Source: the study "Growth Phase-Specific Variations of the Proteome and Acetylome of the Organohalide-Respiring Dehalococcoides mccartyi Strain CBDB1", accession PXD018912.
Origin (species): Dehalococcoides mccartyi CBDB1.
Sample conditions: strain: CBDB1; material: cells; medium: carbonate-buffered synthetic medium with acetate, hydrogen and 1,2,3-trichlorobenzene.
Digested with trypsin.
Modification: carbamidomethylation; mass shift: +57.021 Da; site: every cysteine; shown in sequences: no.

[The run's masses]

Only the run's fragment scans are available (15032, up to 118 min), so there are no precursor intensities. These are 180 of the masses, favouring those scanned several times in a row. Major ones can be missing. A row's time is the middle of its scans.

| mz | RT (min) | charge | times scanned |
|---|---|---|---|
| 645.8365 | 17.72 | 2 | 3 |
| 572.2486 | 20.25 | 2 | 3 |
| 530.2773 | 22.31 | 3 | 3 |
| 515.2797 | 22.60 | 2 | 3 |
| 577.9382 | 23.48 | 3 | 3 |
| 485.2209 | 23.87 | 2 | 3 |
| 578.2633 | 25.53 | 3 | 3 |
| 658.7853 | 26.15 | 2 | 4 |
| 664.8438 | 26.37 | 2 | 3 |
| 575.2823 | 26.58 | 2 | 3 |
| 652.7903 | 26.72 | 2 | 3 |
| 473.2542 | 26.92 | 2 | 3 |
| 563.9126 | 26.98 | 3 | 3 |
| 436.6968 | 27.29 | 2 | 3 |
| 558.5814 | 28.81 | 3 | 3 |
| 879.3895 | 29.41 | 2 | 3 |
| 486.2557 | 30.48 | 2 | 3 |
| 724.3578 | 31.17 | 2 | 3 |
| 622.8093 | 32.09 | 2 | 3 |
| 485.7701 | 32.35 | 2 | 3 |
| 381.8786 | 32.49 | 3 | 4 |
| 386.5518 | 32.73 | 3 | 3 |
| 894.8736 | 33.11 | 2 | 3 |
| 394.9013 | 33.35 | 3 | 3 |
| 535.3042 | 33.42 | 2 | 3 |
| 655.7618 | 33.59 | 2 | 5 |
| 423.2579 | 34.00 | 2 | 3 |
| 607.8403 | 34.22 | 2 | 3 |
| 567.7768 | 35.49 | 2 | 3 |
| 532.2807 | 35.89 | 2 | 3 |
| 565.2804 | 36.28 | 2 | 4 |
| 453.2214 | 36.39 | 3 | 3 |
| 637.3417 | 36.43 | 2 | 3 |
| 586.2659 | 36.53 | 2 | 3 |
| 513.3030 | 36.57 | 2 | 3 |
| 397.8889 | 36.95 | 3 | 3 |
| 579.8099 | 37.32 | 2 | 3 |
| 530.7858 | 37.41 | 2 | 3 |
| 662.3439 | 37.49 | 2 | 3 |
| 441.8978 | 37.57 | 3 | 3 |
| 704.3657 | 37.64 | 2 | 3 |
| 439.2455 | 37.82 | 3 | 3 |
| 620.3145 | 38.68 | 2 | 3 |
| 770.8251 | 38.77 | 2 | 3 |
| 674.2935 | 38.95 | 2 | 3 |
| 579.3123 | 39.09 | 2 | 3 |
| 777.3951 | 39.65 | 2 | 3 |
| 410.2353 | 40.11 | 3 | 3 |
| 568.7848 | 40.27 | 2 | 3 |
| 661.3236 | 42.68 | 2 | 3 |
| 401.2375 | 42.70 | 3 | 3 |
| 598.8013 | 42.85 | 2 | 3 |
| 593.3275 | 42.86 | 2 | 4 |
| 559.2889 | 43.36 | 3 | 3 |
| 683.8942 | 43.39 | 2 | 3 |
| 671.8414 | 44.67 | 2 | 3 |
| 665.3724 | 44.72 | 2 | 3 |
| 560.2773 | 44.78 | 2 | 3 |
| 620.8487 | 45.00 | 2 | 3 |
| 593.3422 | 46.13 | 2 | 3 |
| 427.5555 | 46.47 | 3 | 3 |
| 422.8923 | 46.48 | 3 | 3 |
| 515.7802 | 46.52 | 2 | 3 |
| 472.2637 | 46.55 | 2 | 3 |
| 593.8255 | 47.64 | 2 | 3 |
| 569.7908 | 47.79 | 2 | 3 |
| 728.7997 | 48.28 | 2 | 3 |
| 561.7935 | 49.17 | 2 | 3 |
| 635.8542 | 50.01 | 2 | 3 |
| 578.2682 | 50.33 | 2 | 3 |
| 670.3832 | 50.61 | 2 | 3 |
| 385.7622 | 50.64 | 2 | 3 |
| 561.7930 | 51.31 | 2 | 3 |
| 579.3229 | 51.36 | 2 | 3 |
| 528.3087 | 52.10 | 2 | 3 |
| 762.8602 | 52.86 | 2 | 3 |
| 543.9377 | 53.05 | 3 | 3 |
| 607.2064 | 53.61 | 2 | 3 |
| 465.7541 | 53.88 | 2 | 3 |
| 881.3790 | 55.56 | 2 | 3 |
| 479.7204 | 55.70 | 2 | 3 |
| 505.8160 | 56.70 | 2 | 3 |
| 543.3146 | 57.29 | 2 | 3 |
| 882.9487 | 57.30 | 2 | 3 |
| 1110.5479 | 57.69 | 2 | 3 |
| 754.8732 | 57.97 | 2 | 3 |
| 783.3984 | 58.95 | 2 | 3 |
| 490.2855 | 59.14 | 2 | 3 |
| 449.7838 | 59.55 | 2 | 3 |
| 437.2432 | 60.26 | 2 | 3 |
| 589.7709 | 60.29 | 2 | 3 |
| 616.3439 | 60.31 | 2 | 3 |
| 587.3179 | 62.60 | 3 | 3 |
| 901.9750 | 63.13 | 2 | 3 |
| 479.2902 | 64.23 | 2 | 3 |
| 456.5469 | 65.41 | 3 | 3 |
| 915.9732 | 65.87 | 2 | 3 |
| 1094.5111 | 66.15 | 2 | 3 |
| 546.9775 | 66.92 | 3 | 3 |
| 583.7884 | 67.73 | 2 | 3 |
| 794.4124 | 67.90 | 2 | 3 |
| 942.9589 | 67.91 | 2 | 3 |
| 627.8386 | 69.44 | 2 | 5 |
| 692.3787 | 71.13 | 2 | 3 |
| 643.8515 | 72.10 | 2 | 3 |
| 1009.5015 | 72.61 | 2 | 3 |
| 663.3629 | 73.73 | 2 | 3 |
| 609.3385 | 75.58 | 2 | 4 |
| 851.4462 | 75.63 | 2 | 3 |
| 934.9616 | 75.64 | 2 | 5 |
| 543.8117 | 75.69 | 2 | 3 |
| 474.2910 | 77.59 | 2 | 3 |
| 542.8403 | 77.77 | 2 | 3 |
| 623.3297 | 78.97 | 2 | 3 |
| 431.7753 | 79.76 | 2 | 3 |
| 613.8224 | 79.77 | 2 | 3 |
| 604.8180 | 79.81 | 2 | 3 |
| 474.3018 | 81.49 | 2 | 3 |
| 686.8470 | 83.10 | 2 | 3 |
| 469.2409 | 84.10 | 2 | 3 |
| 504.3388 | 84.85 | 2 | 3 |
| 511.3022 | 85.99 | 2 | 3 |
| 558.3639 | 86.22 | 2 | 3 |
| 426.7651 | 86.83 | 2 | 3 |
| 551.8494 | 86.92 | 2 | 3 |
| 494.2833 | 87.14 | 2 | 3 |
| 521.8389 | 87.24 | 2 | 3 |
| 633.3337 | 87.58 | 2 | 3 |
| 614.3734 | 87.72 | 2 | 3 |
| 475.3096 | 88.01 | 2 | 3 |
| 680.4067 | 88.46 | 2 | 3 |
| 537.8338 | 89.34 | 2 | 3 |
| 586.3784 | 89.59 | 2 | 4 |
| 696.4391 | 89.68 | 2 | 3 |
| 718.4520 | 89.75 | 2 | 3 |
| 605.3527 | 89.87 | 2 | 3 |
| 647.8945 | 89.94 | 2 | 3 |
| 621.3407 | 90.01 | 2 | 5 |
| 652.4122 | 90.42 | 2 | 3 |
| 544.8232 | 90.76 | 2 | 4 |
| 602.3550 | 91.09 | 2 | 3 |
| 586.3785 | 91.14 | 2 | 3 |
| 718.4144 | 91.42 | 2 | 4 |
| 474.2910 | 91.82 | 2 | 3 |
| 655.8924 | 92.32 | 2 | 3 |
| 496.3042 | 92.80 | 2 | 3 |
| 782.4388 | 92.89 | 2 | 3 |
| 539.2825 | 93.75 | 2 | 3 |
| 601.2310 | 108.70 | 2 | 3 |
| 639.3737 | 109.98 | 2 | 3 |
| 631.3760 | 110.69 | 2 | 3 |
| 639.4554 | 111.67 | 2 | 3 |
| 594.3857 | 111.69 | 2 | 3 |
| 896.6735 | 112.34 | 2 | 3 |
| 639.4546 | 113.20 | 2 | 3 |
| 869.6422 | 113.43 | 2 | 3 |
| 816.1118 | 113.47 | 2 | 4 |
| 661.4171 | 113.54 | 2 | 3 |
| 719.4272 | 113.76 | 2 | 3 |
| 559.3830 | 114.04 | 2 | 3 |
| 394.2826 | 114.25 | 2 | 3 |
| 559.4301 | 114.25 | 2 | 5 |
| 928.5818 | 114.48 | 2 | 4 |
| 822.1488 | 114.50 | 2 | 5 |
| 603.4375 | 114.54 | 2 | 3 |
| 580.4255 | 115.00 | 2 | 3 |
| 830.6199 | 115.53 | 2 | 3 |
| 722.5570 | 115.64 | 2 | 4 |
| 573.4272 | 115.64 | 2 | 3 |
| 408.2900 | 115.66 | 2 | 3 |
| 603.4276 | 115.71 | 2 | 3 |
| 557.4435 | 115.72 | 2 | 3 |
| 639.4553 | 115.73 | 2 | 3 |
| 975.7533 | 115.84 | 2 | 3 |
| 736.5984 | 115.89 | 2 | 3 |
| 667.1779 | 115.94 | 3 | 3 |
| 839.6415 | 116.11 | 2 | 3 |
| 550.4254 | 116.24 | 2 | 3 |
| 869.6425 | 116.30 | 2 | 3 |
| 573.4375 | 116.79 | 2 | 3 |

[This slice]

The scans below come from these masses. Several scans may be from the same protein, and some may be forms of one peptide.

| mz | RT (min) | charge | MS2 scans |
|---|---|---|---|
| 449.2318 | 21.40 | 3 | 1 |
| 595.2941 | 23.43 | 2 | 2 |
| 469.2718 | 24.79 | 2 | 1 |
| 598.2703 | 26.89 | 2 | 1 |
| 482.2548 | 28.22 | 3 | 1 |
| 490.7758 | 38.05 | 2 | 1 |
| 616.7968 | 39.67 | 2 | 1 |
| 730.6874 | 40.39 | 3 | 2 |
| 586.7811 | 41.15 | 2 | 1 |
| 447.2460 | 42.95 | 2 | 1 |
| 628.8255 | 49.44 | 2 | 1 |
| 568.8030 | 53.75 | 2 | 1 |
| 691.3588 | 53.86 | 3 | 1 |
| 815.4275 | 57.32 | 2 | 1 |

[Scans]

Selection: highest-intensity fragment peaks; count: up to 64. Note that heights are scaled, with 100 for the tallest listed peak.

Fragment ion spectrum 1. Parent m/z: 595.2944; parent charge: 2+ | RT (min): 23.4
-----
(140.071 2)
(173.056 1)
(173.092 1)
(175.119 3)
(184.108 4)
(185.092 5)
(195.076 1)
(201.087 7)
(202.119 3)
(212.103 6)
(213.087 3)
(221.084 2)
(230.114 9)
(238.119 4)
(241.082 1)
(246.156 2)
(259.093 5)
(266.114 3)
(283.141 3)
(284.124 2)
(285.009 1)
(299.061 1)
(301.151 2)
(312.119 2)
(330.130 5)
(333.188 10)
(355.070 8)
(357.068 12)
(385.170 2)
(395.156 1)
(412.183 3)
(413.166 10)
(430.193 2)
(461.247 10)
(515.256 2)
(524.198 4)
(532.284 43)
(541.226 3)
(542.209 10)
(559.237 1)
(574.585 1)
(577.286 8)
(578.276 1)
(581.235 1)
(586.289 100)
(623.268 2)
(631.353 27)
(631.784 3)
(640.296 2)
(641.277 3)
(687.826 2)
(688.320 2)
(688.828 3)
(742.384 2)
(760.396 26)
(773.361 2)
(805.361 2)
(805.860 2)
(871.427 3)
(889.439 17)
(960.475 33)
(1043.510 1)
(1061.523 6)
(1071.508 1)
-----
Assignment: QTAEEVAQSAR, probability 99%
Identified fragments: 175.12 is y1 +R, 246.16 is y2 +A, 333.19 is y3 +S, 461.25 is y4 +Q, 532.28 is y5 +A, 631.35 is y6 +V, 760.40 is y7 +E, 889.44 is y8 +E, 960.48 is y9 +A, 1061.52 is y10 +T, 230.11 is b2 +QT, 301.15 is b3 +A, 430.19 is b4 +E, 559.24 is b5 +E, 515.26 is y5-NH3, 742.38 is y7-H2O, 871.43 is y8-H2O, 1043.51 is y10-H2O, 212.10 is b2-H2O, 213.09 is b2-NH3, 283.14 is b3-H2O, 284.12 is b3-NH3, 412.18 is b4-H2O, 413.17 is b4-NH3, 541.23 is b5-H2O, 542.21 is b5-NH3, 640.30 is b6-H2O, 641.28 is b6-NH3, 202.12 is a2, 586.29 is p-H2O²⁺, 173.09 is internal TA, 201.09 is internal AE, 241.08 is internal EE-H2O, 259.09 is internal EE, 312.12 is internal AEE-H2O, 330.13 is internal AEE

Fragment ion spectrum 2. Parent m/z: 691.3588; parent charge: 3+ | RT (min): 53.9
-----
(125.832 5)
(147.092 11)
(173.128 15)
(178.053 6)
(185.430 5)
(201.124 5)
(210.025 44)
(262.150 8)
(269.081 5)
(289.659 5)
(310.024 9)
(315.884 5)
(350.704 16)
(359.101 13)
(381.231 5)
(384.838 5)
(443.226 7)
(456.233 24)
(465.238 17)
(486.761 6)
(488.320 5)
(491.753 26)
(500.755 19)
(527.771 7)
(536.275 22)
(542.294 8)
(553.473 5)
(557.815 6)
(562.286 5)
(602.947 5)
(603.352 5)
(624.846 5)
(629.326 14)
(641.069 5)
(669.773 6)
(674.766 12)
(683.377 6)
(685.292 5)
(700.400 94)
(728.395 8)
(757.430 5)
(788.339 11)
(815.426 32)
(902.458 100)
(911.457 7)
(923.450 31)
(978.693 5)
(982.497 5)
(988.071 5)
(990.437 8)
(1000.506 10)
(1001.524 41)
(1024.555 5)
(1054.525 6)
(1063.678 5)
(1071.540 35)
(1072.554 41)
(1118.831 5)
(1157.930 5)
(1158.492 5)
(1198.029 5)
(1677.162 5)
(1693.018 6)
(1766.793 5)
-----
Assignment: AGADKVSVNSAAVSDPDLISR, probability 99%
Identified fragments: 262.15 is y2 +SR, 488.32 is y4 +LI, 603.35 is y5 +D, 700.40 is y6 +P, 350.70 is y6²⁺, 815.43 is y7 +D, 902.46 is y8 +S, 1001.52 is y9 +V, 1072.55 is y10 +A, 443.23 is b5, 542.29 is b6 +V, 629.33 is b7 +S, 728.40 is b8 +V, 465.24 is b10²⁺ +NS, 1000.51 is b11 +A, 500.76 is b11²⁺, 1071.54 is b12 +A, 536.28 is b12²⁺, 683.38 is y6-NH3, 911.46 is b10-H2O, 456.23 is b10-H2O²⁺, 982.50 is b11-H2O, 491.75 is b11-H2O²⁺, 1054.53 is b12-NH3, 173.13 is internal IS-CO, 201.12 is internal IS

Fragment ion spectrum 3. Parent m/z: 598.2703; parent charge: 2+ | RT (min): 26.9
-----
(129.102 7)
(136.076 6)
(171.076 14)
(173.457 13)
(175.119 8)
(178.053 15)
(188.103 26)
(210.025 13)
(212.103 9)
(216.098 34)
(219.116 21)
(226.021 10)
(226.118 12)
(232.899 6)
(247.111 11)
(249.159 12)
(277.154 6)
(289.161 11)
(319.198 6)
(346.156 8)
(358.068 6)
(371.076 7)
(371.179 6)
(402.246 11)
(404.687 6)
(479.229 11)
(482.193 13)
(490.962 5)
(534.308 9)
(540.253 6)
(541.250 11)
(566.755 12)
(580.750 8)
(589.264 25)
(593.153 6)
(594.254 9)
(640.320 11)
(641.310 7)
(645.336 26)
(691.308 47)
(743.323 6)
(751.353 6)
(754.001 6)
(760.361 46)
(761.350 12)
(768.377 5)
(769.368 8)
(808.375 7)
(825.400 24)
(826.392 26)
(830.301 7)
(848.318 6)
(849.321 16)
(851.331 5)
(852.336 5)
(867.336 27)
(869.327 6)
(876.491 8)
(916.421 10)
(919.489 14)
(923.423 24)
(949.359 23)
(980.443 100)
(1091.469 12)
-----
Assignment: NTGYDNELNR, probability 99%
Identified fragments: 175.12 is y1 +R, 289.16 is y2 +N, 402.25 is y3 +L, 645.34 is y5 +NE, 760.36 is y6 +D, 923.42 is y7 +Y, 980.44 is y8 +G, 541.25 is y9²⁺ +T, 216.10 is b2 +NT, 188.10 is a2, 589.26 is p-H2O²⁺, 136.08 is Y immonium

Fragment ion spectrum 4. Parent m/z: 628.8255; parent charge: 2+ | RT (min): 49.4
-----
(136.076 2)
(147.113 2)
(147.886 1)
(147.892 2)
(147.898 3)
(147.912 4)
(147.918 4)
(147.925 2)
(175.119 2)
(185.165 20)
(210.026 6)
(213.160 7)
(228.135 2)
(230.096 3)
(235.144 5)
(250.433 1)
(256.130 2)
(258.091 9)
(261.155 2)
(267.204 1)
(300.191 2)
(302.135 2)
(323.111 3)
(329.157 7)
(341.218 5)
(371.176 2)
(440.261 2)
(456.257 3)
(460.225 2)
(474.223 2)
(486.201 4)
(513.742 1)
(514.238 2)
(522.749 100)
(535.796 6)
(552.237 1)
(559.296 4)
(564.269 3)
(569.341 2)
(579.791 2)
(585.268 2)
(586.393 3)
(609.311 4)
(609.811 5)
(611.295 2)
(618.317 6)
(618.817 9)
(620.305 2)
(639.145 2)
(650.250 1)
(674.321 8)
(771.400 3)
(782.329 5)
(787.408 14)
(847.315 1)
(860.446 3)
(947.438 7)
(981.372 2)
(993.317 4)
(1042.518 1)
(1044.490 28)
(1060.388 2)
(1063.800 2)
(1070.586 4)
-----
Assignment: VIPCLDVNNGR, probability 98%
Identified fragments: 175.12 is y1 +R, 460.23 is y4 +NNG, 559.30 is y5 +V, 674.32 is y6 +D, 787.41 is y7 +L, 947.44 is y8 +C, 474.22 is y8²⁺, 1044.49 is y9 +P, 522.75 is y9²⁺, 213.16 is b2 +VI, 329.16 is y3-NH3, 513.74 is y9-H2O²⁺, 514.24 is y9-NH3²⁺, 185.17 is a2, 230.10 is internal PC-CO, 258.09 is internal PC, 371.18 is internal IPC, 486.20 is internal PCLD, 585.27 is internal PCLDV

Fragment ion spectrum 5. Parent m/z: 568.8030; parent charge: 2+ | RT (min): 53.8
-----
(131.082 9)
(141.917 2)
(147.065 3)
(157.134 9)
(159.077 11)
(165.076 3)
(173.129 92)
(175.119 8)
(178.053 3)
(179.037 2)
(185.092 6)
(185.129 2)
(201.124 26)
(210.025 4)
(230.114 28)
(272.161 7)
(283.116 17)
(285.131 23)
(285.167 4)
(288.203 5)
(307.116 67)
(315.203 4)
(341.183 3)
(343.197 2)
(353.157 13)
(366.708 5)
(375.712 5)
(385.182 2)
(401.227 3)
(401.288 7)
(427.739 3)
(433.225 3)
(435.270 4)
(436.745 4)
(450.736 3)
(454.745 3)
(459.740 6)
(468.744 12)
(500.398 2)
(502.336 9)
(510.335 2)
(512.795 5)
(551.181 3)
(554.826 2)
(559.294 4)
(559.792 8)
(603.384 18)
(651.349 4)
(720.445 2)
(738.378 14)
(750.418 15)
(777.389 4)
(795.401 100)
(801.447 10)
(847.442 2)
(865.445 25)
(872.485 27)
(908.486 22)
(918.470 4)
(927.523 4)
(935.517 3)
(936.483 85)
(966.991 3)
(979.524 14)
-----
Assignment: SIADM[Oxidation]TTLLR, probability 99%
Identified fragments: 175.12 is y1 +R, 288.20 is y2 +L, 401.29 is y3 +L, 502.34 is y4 +T, 603.38 is y5 +T, 750.42 is y6 +M[Oxidation], 375.71 is y6²⁺, 865.45 is y7 +D, 433.23 is y7²⁺, 936.48 is y8 +A, 468.74 is y8²⁺, 201.12 is b2 +SI, 272.16 is b3 +A, 366.71 is y6-H2O²⁺, 801.45 is y7-CH4SO, 847.44 is y7-H2O, 401.23 is y7-CH4SO²⁺, 872.49 is y8-CH4SO, 918.47 is y8-H2O, 436.75 is y8-CH4SO²⁺, 459.74 is y8-H2O²⁺, 173.13 is a2, 559.79 is p-H2O²⁺, 157.13 is internal IA-CO, 185.13 is internal IA
Looks chimeric with: SAAIGSSELFR, charge 2, m/z 569.30; its peaks: 159.08 is b2, 230.11 is b3, 343.20 is b4, 435.27 is y3, 651.35 is y5, 738.38 is y6, 795.40 is y7, 908.49 is y8, 979.52 is y9

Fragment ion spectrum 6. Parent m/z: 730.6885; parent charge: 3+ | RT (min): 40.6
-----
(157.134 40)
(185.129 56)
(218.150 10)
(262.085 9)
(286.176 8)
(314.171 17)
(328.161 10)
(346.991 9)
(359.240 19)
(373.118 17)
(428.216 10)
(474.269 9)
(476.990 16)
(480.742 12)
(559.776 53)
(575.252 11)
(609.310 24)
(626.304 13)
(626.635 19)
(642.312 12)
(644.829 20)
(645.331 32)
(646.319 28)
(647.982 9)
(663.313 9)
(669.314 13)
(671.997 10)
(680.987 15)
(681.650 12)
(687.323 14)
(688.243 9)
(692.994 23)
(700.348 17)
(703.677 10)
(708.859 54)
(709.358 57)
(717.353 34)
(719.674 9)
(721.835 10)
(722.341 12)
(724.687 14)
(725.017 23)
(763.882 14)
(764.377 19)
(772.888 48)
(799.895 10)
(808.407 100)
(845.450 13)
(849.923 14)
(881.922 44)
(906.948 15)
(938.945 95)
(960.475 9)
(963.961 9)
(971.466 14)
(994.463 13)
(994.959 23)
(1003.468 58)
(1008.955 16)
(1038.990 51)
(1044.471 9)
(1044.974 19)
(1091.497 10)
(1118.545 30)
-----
Assignment: IAENM[Oxidation]AQQAVSADKAGDDAIR, probability 99%
Identified fragments: 359.24 is y3 +AIR, 474.27 is y4 +D, 646.32 is y6 +GD, 717.35 is y7 +A, 845.45 is y8 +K, 960.48 is y9 +D, 480.74 is y9²⁺, 1118.55 is y11 +SA, 559.78 is y11²⁺, 609.31 is y12²⁺ +V, 644.83 is y13²⁺ +A, 708.86 is y14²⁺ +Q, 808.41 is y16²⁺ +AQ, 881.92 is y17²⁺ +M[Oxidation], 938.95 is y18²⁺ +N, 626.30 is y18³⁺, 1003.47 is y19²⁺ +E, 669.31 is y19³⁺, 1038.99 is y20²⁺ +A, 692.99 is y20³⁺, 185.13 is b2 +IA, 314.17 is b3 +E, 428.22 is b4 +N, 575.25 is b5 +M[Oxidation], 700.35 is y14-NH3²⁺, 764.38 is y15-NH3²⁺, 799.90 is y16-NH3²⁺, 849.92 is y17-CH4SO²⁺, 906.95 is y18-CH4SO²⁺, 971.47 is y19-CH4SO²⁺, 994.46 is y19-H2O²⁺, 994.96 is y19-NH3²⁺, 157.13 is a2, 286.18 is a3, 709.36 is p-CH4SO³⁺, 724.69 is p-H2O³⁺, 725.02 is p-NH3³⁺, 262.09 is internal NM[Oxidation], 328.16 is internal AQQ, 626.64 is y18³⁺ iso1

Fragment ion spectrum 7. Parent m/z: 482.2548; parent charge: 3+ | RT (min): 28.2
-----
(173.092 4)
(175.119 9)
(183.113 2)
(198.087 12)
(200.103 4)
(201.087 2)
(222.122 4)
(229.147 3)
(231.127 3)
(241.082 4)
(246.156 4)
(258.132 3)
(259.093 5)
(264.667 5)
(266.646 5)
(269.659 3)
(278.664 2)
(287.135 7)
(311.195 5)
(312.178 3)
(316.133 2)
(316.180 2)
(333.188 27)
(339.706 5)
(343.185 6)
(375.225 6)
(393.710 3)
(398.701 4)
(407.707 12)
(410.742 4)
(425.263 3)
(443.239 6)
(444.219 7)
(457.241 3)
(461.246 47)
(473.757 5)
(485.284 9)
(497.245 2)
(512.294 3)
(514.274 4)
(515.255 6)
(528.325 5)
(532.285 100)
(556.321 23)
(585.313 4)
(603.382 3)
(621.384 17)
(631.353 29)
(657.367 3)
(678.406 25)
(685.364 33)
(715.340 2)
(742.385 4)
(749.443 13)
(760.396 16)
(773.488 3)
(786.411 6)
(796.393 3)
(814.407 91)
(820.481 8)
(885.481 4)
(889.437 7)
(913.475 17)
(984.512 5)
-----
Compared with scan 1, this peptide measures about 255.17 Da heavier. Shared peaks include scan 1's y1, y2, y3, y4, y5, y6, y7 and y8. Moved by the same mass: scan 1's b2 to 485.28 (b4 here), b3 to 556.32 (b5 here), b4 to 685.36 (b6 here), b5 to 814.41 (b7 here).
Assignment: VRQTAEEVAQSAR, probability 99%
Identified fragments: 175.12 is y1 +R, 246.16 is y2 +A, 333.19 is y3 +S, 461.25 is y4 +Q, 231.13 is y4²⁺, 532.29 is y5 +A, 266.65 is y5²⁺, 631.35 is y6 +V, 316.18 is y6²⁺, 760.40 is y7 +E, 889.44 is y8 +E, 485.28 is b4, 556.32 is b5 +A, 278.66 is b5²⁺, 685.36 is b6 +E, 343.19 is b6²⁺, 814.41 is b7 +E, 407.71 is b7²⁺, 913.48 is b8 +V, 457.24 is b8²⁺, 984.51 is b9 +A, 443.24 is y4-H2O, 444.22 is y4-NH3, 222.12 is y4-H2O²⁺, 514.27 is y5-H2O, 515.26 is y5-NH3, 258.13 is y5-NH3²⁺, 742.39 is y7-H2O, 269.66 is b5-H2O²⁺, 796.39 is b7-H2O, 398.70 is b7-H2O²⁺, 528.33 is a5, 657.37 is a6, 786.41 is a7, 885.48 is a8, 173.09 is internal TA, 200.10 is internal AQ, 201.09 is internal AE, 241.08 is internal EE-H2O, 259.09 is internal EE, 287.14 is internal AQS

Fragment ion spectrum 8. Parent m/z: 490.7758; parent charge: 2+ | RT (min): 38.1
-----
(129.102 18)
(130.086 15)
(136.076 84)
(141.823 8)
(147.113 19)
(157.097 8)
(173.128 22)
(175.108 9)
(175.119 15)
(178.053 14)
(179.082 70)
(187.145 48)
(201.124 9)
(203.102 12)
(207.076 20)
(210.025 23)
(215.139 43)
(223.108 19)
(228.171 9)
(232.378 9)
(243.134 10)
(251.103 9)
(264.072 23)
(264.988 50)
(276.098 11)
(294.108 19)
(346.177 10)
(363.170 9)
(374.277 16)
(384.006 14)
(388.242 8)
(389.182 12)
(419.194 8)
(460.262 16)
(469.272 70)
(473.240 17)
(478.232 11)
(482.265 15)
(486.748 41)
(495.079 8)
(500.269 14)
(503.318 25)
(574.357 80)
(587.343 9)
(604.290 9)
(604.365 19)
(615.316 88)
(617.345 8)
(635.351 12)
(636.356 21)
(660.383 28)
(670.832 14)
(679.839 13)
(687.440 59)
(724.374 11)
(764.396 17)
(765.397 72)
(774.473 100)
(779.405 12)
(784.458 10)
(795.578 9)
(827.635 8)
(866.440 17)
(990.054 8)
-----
Assignment: [Carbamyl]-YSIAEVKK, probability 85%
Identified fragments: 147.11 is y1 +K, 374.28 is y3 +VK, 503.32 is y4 +E, 574.36 is y5 +A, 687.44 is y6 +I, 774.47 is y7 +S, 207.08 is b1 +[Carbamyl]-Y, 294.11 is b2 +S, 478.23 is b4 +IA, 129.10 is y1-H2O, 130.09 is y1-NH3, 276.10 is b2-H2O, 389.18 is b3-H2O, 179.08 is a1, 482.27 is p-NH3²⁺, 136.08 is Y immonium

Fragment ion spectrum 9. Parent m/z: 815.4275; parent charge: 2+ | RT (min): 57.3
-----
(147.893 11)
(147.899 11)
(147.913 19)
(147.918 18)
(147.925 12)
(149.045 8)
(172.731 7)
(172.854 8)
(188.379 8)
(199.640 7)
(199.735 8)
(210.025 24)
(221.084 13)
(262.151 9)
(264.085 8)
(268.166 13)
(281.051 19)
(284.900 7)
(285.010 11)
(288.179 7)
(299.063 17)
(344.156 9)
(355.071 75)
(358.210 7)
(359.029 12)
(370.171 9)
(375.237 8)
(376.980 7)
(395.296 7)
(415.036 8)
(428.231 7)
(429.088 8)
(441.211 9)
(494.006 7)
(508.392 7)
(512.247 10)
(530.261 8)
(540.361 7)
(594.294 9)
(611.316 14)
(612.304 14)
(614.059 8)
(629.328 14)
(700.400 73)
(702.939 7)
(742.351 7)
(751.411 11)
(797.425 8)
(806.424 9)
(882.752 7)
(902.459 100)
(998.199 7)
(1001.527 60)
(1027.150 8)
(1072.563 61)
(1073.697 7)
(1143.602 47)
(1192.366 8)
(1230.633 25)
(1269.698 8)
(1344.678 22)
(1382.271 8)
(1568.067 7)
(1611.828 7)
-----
Against scan 2, the neutral mass is about 442.21 Da lighter. The peaks in common include scan 2's y2, y6, y8, y9 and y10. Shifted by that mass: scan 2's b12 to 629.33 (b7 here).
Assignment: VSVNSAAVSDPDLISR, probability 99%
Identified fragments: 262.15 is y2 +SR, 375.24 is y3 +I, 700.40 is y6 +PDL, 902.46 is y8 +SD, 1001.53 is y9 +V, 1072.56 is y10 +A, 1143.60 is y11 +A, 1230.63 is y12 +S, 1344.68 is y13 +N, 629.33 is b7, 358.21 is y3-NH3, 268.17 is b3-H2O, 611.32 is b7-H2O, 612.30 is b7-NH3, 806.42 is p-H2O²⁺, 344.16 is internal NSAA

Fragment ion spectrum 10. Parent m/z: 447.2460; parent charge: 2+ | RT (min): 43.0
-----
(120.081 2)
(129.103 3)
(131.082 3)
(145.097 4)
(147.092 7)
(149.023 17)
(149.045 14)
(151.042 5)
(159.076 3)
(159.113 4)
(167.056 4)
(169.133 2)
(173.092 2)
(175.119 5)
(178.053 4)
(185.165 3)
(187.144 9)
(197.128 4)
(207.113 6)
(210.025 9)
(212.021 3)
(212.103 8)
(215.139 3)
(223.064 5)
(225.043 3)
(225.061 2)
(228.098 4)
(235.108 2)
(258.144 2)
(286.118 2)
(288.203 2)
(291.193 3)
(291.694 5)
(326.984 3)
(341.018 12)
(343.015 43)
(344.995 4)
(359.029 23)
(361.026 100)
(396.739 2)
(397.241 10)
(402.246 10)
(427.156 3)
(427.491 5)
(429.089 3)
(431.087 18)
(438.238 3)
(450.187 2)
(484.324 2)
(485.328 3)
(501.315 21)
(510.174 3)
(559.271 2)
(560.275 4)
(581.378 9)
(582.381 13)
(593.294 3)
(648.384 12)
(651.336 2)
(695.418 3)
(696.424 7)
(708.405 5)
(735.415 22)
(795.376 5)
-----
Assignment: GTSFVNLR, probability 95%
Identified fragments: 175.12 is y1 +R, 288.20 is y2 +L, 402.25 is y3 +N, 501.32 is y4 +V, 648.38 is y5 +F, 735.42 is y6 +S, 159.08 is b2 +GT, 228.10 is b3-H2O, 131.08 is a2, 438.24 is p-H2O²⁺, 120.08 is F immonium

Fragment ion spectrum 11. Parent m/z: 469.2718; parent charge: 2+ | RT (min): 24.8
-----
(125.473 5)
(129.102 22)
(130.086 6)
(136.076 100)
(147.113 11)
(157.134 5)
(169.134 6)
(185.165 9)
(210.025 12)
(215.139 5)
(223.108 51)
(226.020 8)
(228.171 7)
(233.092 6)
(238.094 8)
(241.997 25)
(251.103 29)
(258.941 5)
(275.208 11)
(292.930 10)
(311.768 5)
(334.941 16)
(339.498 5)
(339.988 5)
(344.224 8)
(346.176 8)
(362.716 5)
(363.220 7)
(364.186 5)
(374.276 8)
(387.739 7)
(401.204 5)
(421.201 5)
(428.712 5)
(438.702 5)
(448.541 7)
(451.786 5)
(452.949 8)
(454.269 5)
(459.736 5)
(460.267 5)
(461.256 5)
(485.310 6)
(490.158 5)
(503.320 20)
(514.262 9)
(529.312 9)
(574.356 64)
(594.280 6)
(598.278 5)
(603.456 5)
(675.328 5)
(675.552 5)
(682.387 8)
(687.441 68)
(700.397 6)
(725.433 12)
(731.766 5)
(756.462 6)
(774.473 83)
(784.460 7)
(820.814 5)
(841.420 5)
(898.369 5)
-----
Against scan 8, the neutral mass is about 43.01 Da lighter. Recurring here: that scan's y1, y3, y4, y5, y6 and y7. Shifted by that mass: that scan's b2 to 251.10.
Assignment: YSIAEVKK, probability 99%
Identified fragments: 147.11 is y1 +K, 275.21 is y2 +K, 374.28 is y3 +V, 503.32 is y4 +E, 574.36 is y5 +A, 687.44 is y6 +I, 344.22 is y6²⁺, 774.47 is y7 +S, 387.74 is y7²⁺, 251.10 is b2 +YS, 364.19 is b3 +I, 129.10 is y1-H2O, 130.09 is y1-NH3, 485.31 is y4-H2O, 756.46 is y7-H2O, 233.09 is b2-H2O, 346.18 is b3-H2O, 223.11 is a2, 460.27 is p-H2O²⁺, 228.17 is internal VK, 401.20 is internal SIAE, 136.08 is Y immonium

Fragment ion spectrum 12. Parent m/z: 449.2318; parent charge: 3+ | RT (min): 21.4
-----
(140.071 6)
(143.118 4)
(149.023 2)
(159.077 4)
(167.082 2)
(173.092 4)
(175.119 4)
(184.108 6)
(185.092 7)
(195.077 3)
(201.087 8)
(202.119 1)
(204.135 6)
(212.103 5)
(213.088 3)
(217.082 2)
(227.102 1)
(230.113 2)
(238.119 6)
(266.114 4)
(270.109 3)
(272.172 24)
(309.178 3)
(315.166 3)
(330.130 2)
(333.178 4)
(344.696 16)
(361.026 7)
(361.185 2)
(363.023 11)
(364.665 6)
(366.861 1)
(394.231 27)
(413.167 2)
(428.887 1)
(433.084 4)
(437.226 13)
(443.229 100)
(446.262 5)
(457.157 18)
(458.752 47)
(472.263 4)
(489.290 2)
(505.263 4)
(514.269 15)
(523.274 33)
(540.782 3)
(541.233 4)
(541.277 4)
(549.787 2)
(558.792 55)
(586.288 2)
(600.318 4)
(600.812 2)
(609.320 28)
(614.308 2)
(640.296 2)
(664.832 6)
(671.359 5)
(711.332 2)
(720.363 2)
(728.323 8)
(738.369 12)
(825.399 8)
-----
Against scan 1, this peptide measures about 156.10 Da heavier. Recurring here: scan 1's b2 and y1. Shifted by that mass: that scan's y3 to 489.29 (y4 here).
Assignment: QTAEEVAQSARR, probability 99%
Identified fragments: 175.12 is y1 +R, 489.29 is y4 +SAR, 309.18 is y5²⁺ +Q, 344.70 is y6²⁺ +A, 394.23 is y7²⁺ +V, 458.75 is y8²⁺ +E, 523.27 is y9²⁺ +E, 558.79 is y10²⁺ +A, 609.32 is y11²⁺ +T, 230.11 is b2 +QT, 586.29 is b11²⁺, 472.26 is y4-NH3, 600.32 is y5-NH3, 671.36 is y6-NH3, 514.27 is y9-H2O²⁺, 549.79 is y10-H2O²⁺, 212.10 is b2-H2O, 213.09 is b2-NH3, 413.17 is b4-NH3, 640.30 is b6-H2O, 711.33 is b7-H2O, 202.12 is a2, 443.23 is p-H2O³⁺, 173.09 is internal TA, 201.09 is internal AE, 330.13 is internal AEE
Looks chimeric with: ASEYLEGK, charge 2, m/z 448.72; its peaks: 159.08 is b2, 204.14 is y2, 333.18 is y3, 446.26 is y4, 738.37 is y6, 825.40 is y7

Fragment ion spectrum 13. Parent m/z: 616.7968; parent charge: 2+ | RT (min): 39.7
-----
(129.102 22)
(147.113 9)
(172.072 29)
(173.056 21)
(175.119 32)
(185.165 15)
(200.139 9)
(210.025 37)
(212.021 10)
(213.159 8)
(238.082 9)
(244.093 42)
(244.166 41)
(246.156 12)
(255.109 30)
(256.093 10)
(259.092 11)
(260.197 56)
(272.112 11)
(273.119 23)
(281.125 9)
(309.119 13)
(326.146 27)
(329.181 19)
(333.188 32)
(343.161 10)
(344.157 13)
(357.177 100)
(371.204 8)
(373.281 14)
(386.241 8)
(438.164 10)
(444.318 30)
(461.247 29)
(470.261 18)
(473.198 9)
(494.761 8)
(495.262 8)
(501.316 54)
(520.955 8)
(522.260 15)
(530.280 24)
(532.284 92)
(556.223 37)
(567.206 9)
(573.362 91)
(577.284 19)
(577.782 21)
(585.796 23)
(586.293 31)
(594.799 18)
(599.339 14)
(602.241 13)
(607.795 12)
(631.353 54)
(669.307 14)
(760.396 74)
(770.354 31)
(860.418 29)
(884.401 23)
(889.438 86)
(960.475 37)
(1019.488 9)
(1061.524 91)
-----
Compared with scan 1, the neutral mass is about 43.00 Da heavier. Recurring here: scan 1's y3, y4, y5, y6, y7, y8, y9 and y10. Shifted by that mass: scan 1's b2 to 273.12, b3 to 344.16, b4 to 473.20, b5 to 602.24.
Assignment: [Carbamyl]-QTAEEVAQSAR, probability 90%
Identified fragments: 175.12 is y1 +R, 246.16 is y2 +A, 333.19 is y3 +S, 461.25 is y4 +Q, 532.28 is y5 +A, 631.35 is y6 +V, 760.40 is y7 +E, 889.44 is y8 +E, 960.48 is y9 +A, 1061.52 is y10 +T, 172.07 is b1 +[Carbamyl]-Q, 273.12 is b2 +T, 344.16 is b3 +A, 473.20 is b4 +E, 602.24 is b5 +E, 522.26 is y10-H2O²⁺, 255.11 is b2-H2O, 256.09 is b2-NH3, 326.15 is b3-H2O, 607.80 is p-H2O²⁺, 259.09 is internal EE

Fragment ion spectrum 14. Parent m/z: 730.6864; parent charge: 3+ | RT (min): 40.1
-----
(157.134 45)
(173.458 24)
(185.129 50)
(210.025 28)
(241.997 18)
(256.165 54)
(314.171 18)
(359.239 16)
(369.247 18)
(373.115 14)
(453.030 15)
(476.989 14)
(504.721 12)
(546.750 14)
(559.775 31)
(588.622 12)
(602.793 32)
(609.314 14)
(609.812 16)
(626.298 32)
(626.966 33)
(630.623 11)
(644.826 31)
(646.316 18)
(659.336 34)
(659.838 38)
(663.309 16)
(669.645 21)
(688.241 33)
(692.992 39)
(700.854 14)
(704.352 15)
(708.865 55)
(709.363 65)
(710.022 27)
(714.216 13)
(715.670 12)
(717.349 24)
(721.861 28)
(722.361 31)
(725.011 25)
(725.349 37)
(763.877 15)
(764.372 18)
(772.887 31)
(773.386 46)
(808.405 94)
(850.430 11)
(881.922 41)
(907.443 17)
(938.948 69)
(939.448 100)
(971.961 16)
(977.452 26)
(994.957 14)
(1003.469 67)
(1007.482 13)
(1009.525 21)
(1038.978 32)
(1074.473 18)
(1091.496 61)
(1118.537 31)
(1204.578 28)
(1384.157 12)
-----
Same precursor as scan 6. Recurring here: scan 6's y14²⁺, y16²⁺, y17²⁺, y18²⁺, y18³⁺, y19²⁺, y20²⁺ and y20³⁺.
Assignment: IAENM[Oxidation]AQQAVSADKAGDDAIR, probability 99%
Identified fragments: 359.24 is y3 +AIR, 646.32 is y6 +GDD, 717.35 is y7 +A, 1118.54 is y11, 559.78 is y11²⁺, 609.31 is y12²⁺ +V, 644.83 is y13²⁺ +A, 708.87 is y14²⁺ +Q, 808.41 is y16²⁺ +AQ, 881.92 is y17²⁺ +M[Oxidation], 938.95 is y18²⁺ +N, 626.30 is y18³⁺, 1003.47 is y19²⁺ +E, 1038.98 is y20²⁺ +A, 692.99 is y20³⁺, 185.13 is b2 +IA, 314.17 is b3 +E, 772.89 is b15²⁺, 994.96 is y19-NH3²⁺, 763.88 is b15-H2O²⁺, 764.37 is b15-NH3²⁺, 157.13 is a2, 725.01 is p-NH3³⁺, 609.81 is y12²⁺ iso1, 709.36 is y14²⁺ iso1, 725.35 is p-NH3³⁺ iso1, 773.39 is b15²⁺ iso1, 939.45 is y18²⁺ iso1

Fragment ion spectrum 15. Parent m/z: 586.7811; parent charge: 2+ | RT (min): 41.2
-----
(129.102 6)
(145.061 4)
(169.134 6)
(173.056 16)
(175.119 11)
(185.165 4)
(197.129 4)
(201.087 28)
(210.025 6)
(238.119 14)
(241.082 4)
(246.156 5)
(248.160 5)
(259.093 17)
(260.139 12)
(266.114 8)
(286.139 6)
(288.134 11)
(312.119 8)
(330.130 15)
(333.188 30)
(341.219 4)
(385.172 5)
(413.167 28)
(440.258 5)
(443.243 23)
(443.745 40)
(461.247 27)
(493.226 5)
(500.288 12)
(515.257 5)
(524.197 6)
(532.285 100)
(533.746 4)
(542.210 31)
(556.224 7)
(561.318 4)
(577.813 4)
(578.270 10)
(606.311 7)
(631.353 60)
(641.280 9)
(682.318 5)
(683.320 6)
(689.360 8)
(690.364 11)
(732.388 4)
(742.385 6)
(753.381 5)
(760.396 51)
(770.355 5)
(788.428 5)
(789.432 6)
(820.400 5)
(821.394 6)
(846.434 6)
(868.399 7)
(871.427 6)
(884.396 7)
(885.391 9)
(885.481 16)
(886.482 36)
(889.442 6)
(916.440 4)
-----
Relative to scan 1, this peptide measures about 17.03 Da lighter. The peaks in common include scan 1's y1, y2, y3, y4, y5, y6, y7 and y8. Shifted by that mass: that scan's b4 to 413.17, b5 to 542.21.
Assignment: [Gln->pyro-Glu]-QTAEEVAQSAR, probability 99%
Identified fragments: 175.12 is y1 +R, 246.16 is y2 +A, 333.19 is y3 +S, 461.25 is y4 +Q, 532.29 is y5 +A, 631.35 is y6 +V, 760.40 is y7 +E, 889.44 is y8 +E, 413.17 is b4, 542.21 is b5 +E, 641.28 is b6 +V, 515.26 is y5-NH3, 742.39 is y7-H2O, 871.43 is y8-H2O, 266.11 is b3-H2O, 524.20 is b5-H2O, 385.17 is a4, 578.27 is p-NH3²⁺, 201.09 is internal AE, 241.08 is internal EE-H2O, 259.09 is internal EE, 312.12 is internal AEE-H2O, 330.13 is internal AEE

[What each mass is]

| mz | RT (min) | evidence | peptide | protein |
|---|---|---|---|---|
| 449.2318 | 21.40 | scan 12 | QTAEEVAQSARR | cbdbA728 |
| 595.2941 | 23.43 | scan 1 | QTAEEVAQSAR | cbdbA728 |
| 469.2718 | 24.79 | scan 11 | YSIAEVKK | hisF |
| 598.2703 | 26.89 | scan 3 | NTGYDNELNR | hisF |
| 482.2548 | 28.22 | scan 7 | VRQTAEEVAQSAR | cbdbA728 |
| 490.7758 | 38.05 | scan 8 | [Carbamyl]-YSIAEVKK | hisF |
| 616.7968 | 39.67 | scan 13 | [Carbamyl]-QTAEEVAQSAR | cbdbA728 |
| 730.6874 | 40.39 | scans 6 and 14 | IAENM[Oxidation]AQQAVSADKAGDDAIR | cbdbA728 |
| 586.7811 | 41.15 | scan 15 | [Gln->pyro-Glu]-QTAEEVAQSAR | cbdbA728 |
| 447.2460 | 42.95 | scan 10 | GTSFVNLR | hisF |
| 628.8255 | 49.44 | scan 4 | VIPCLDVNNGR | hisF |
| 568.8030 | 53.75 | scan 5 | SIADM[Oxidation]TTLLR | hisF |
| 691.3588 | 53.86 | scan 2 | AGADKVSVNSAAVSDPDLISR | hisF |
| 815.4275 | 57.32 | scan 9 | VSVNSAAVSDPDLISR | hisF |

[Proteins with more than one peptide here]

- Scans 1, 6, 7, 12, 13, 14 and 15: 4 peptides of Methyl-accepting transducer domain-containing protein (cbdbA728, A0A916P4J0). These scans cover residues 324-344 and 403-416 of its 468 residues.
- Scans 2, 3, 4, 5, 8, 9, 10 and 11: 7 peptides of Imidazole glycerol phosphate synthase subunit HisF (hisF, Q3ZY29). These scans cover residues 6-16, 20-27, 85-115, 179-188 and 233-240 of its 253 residues.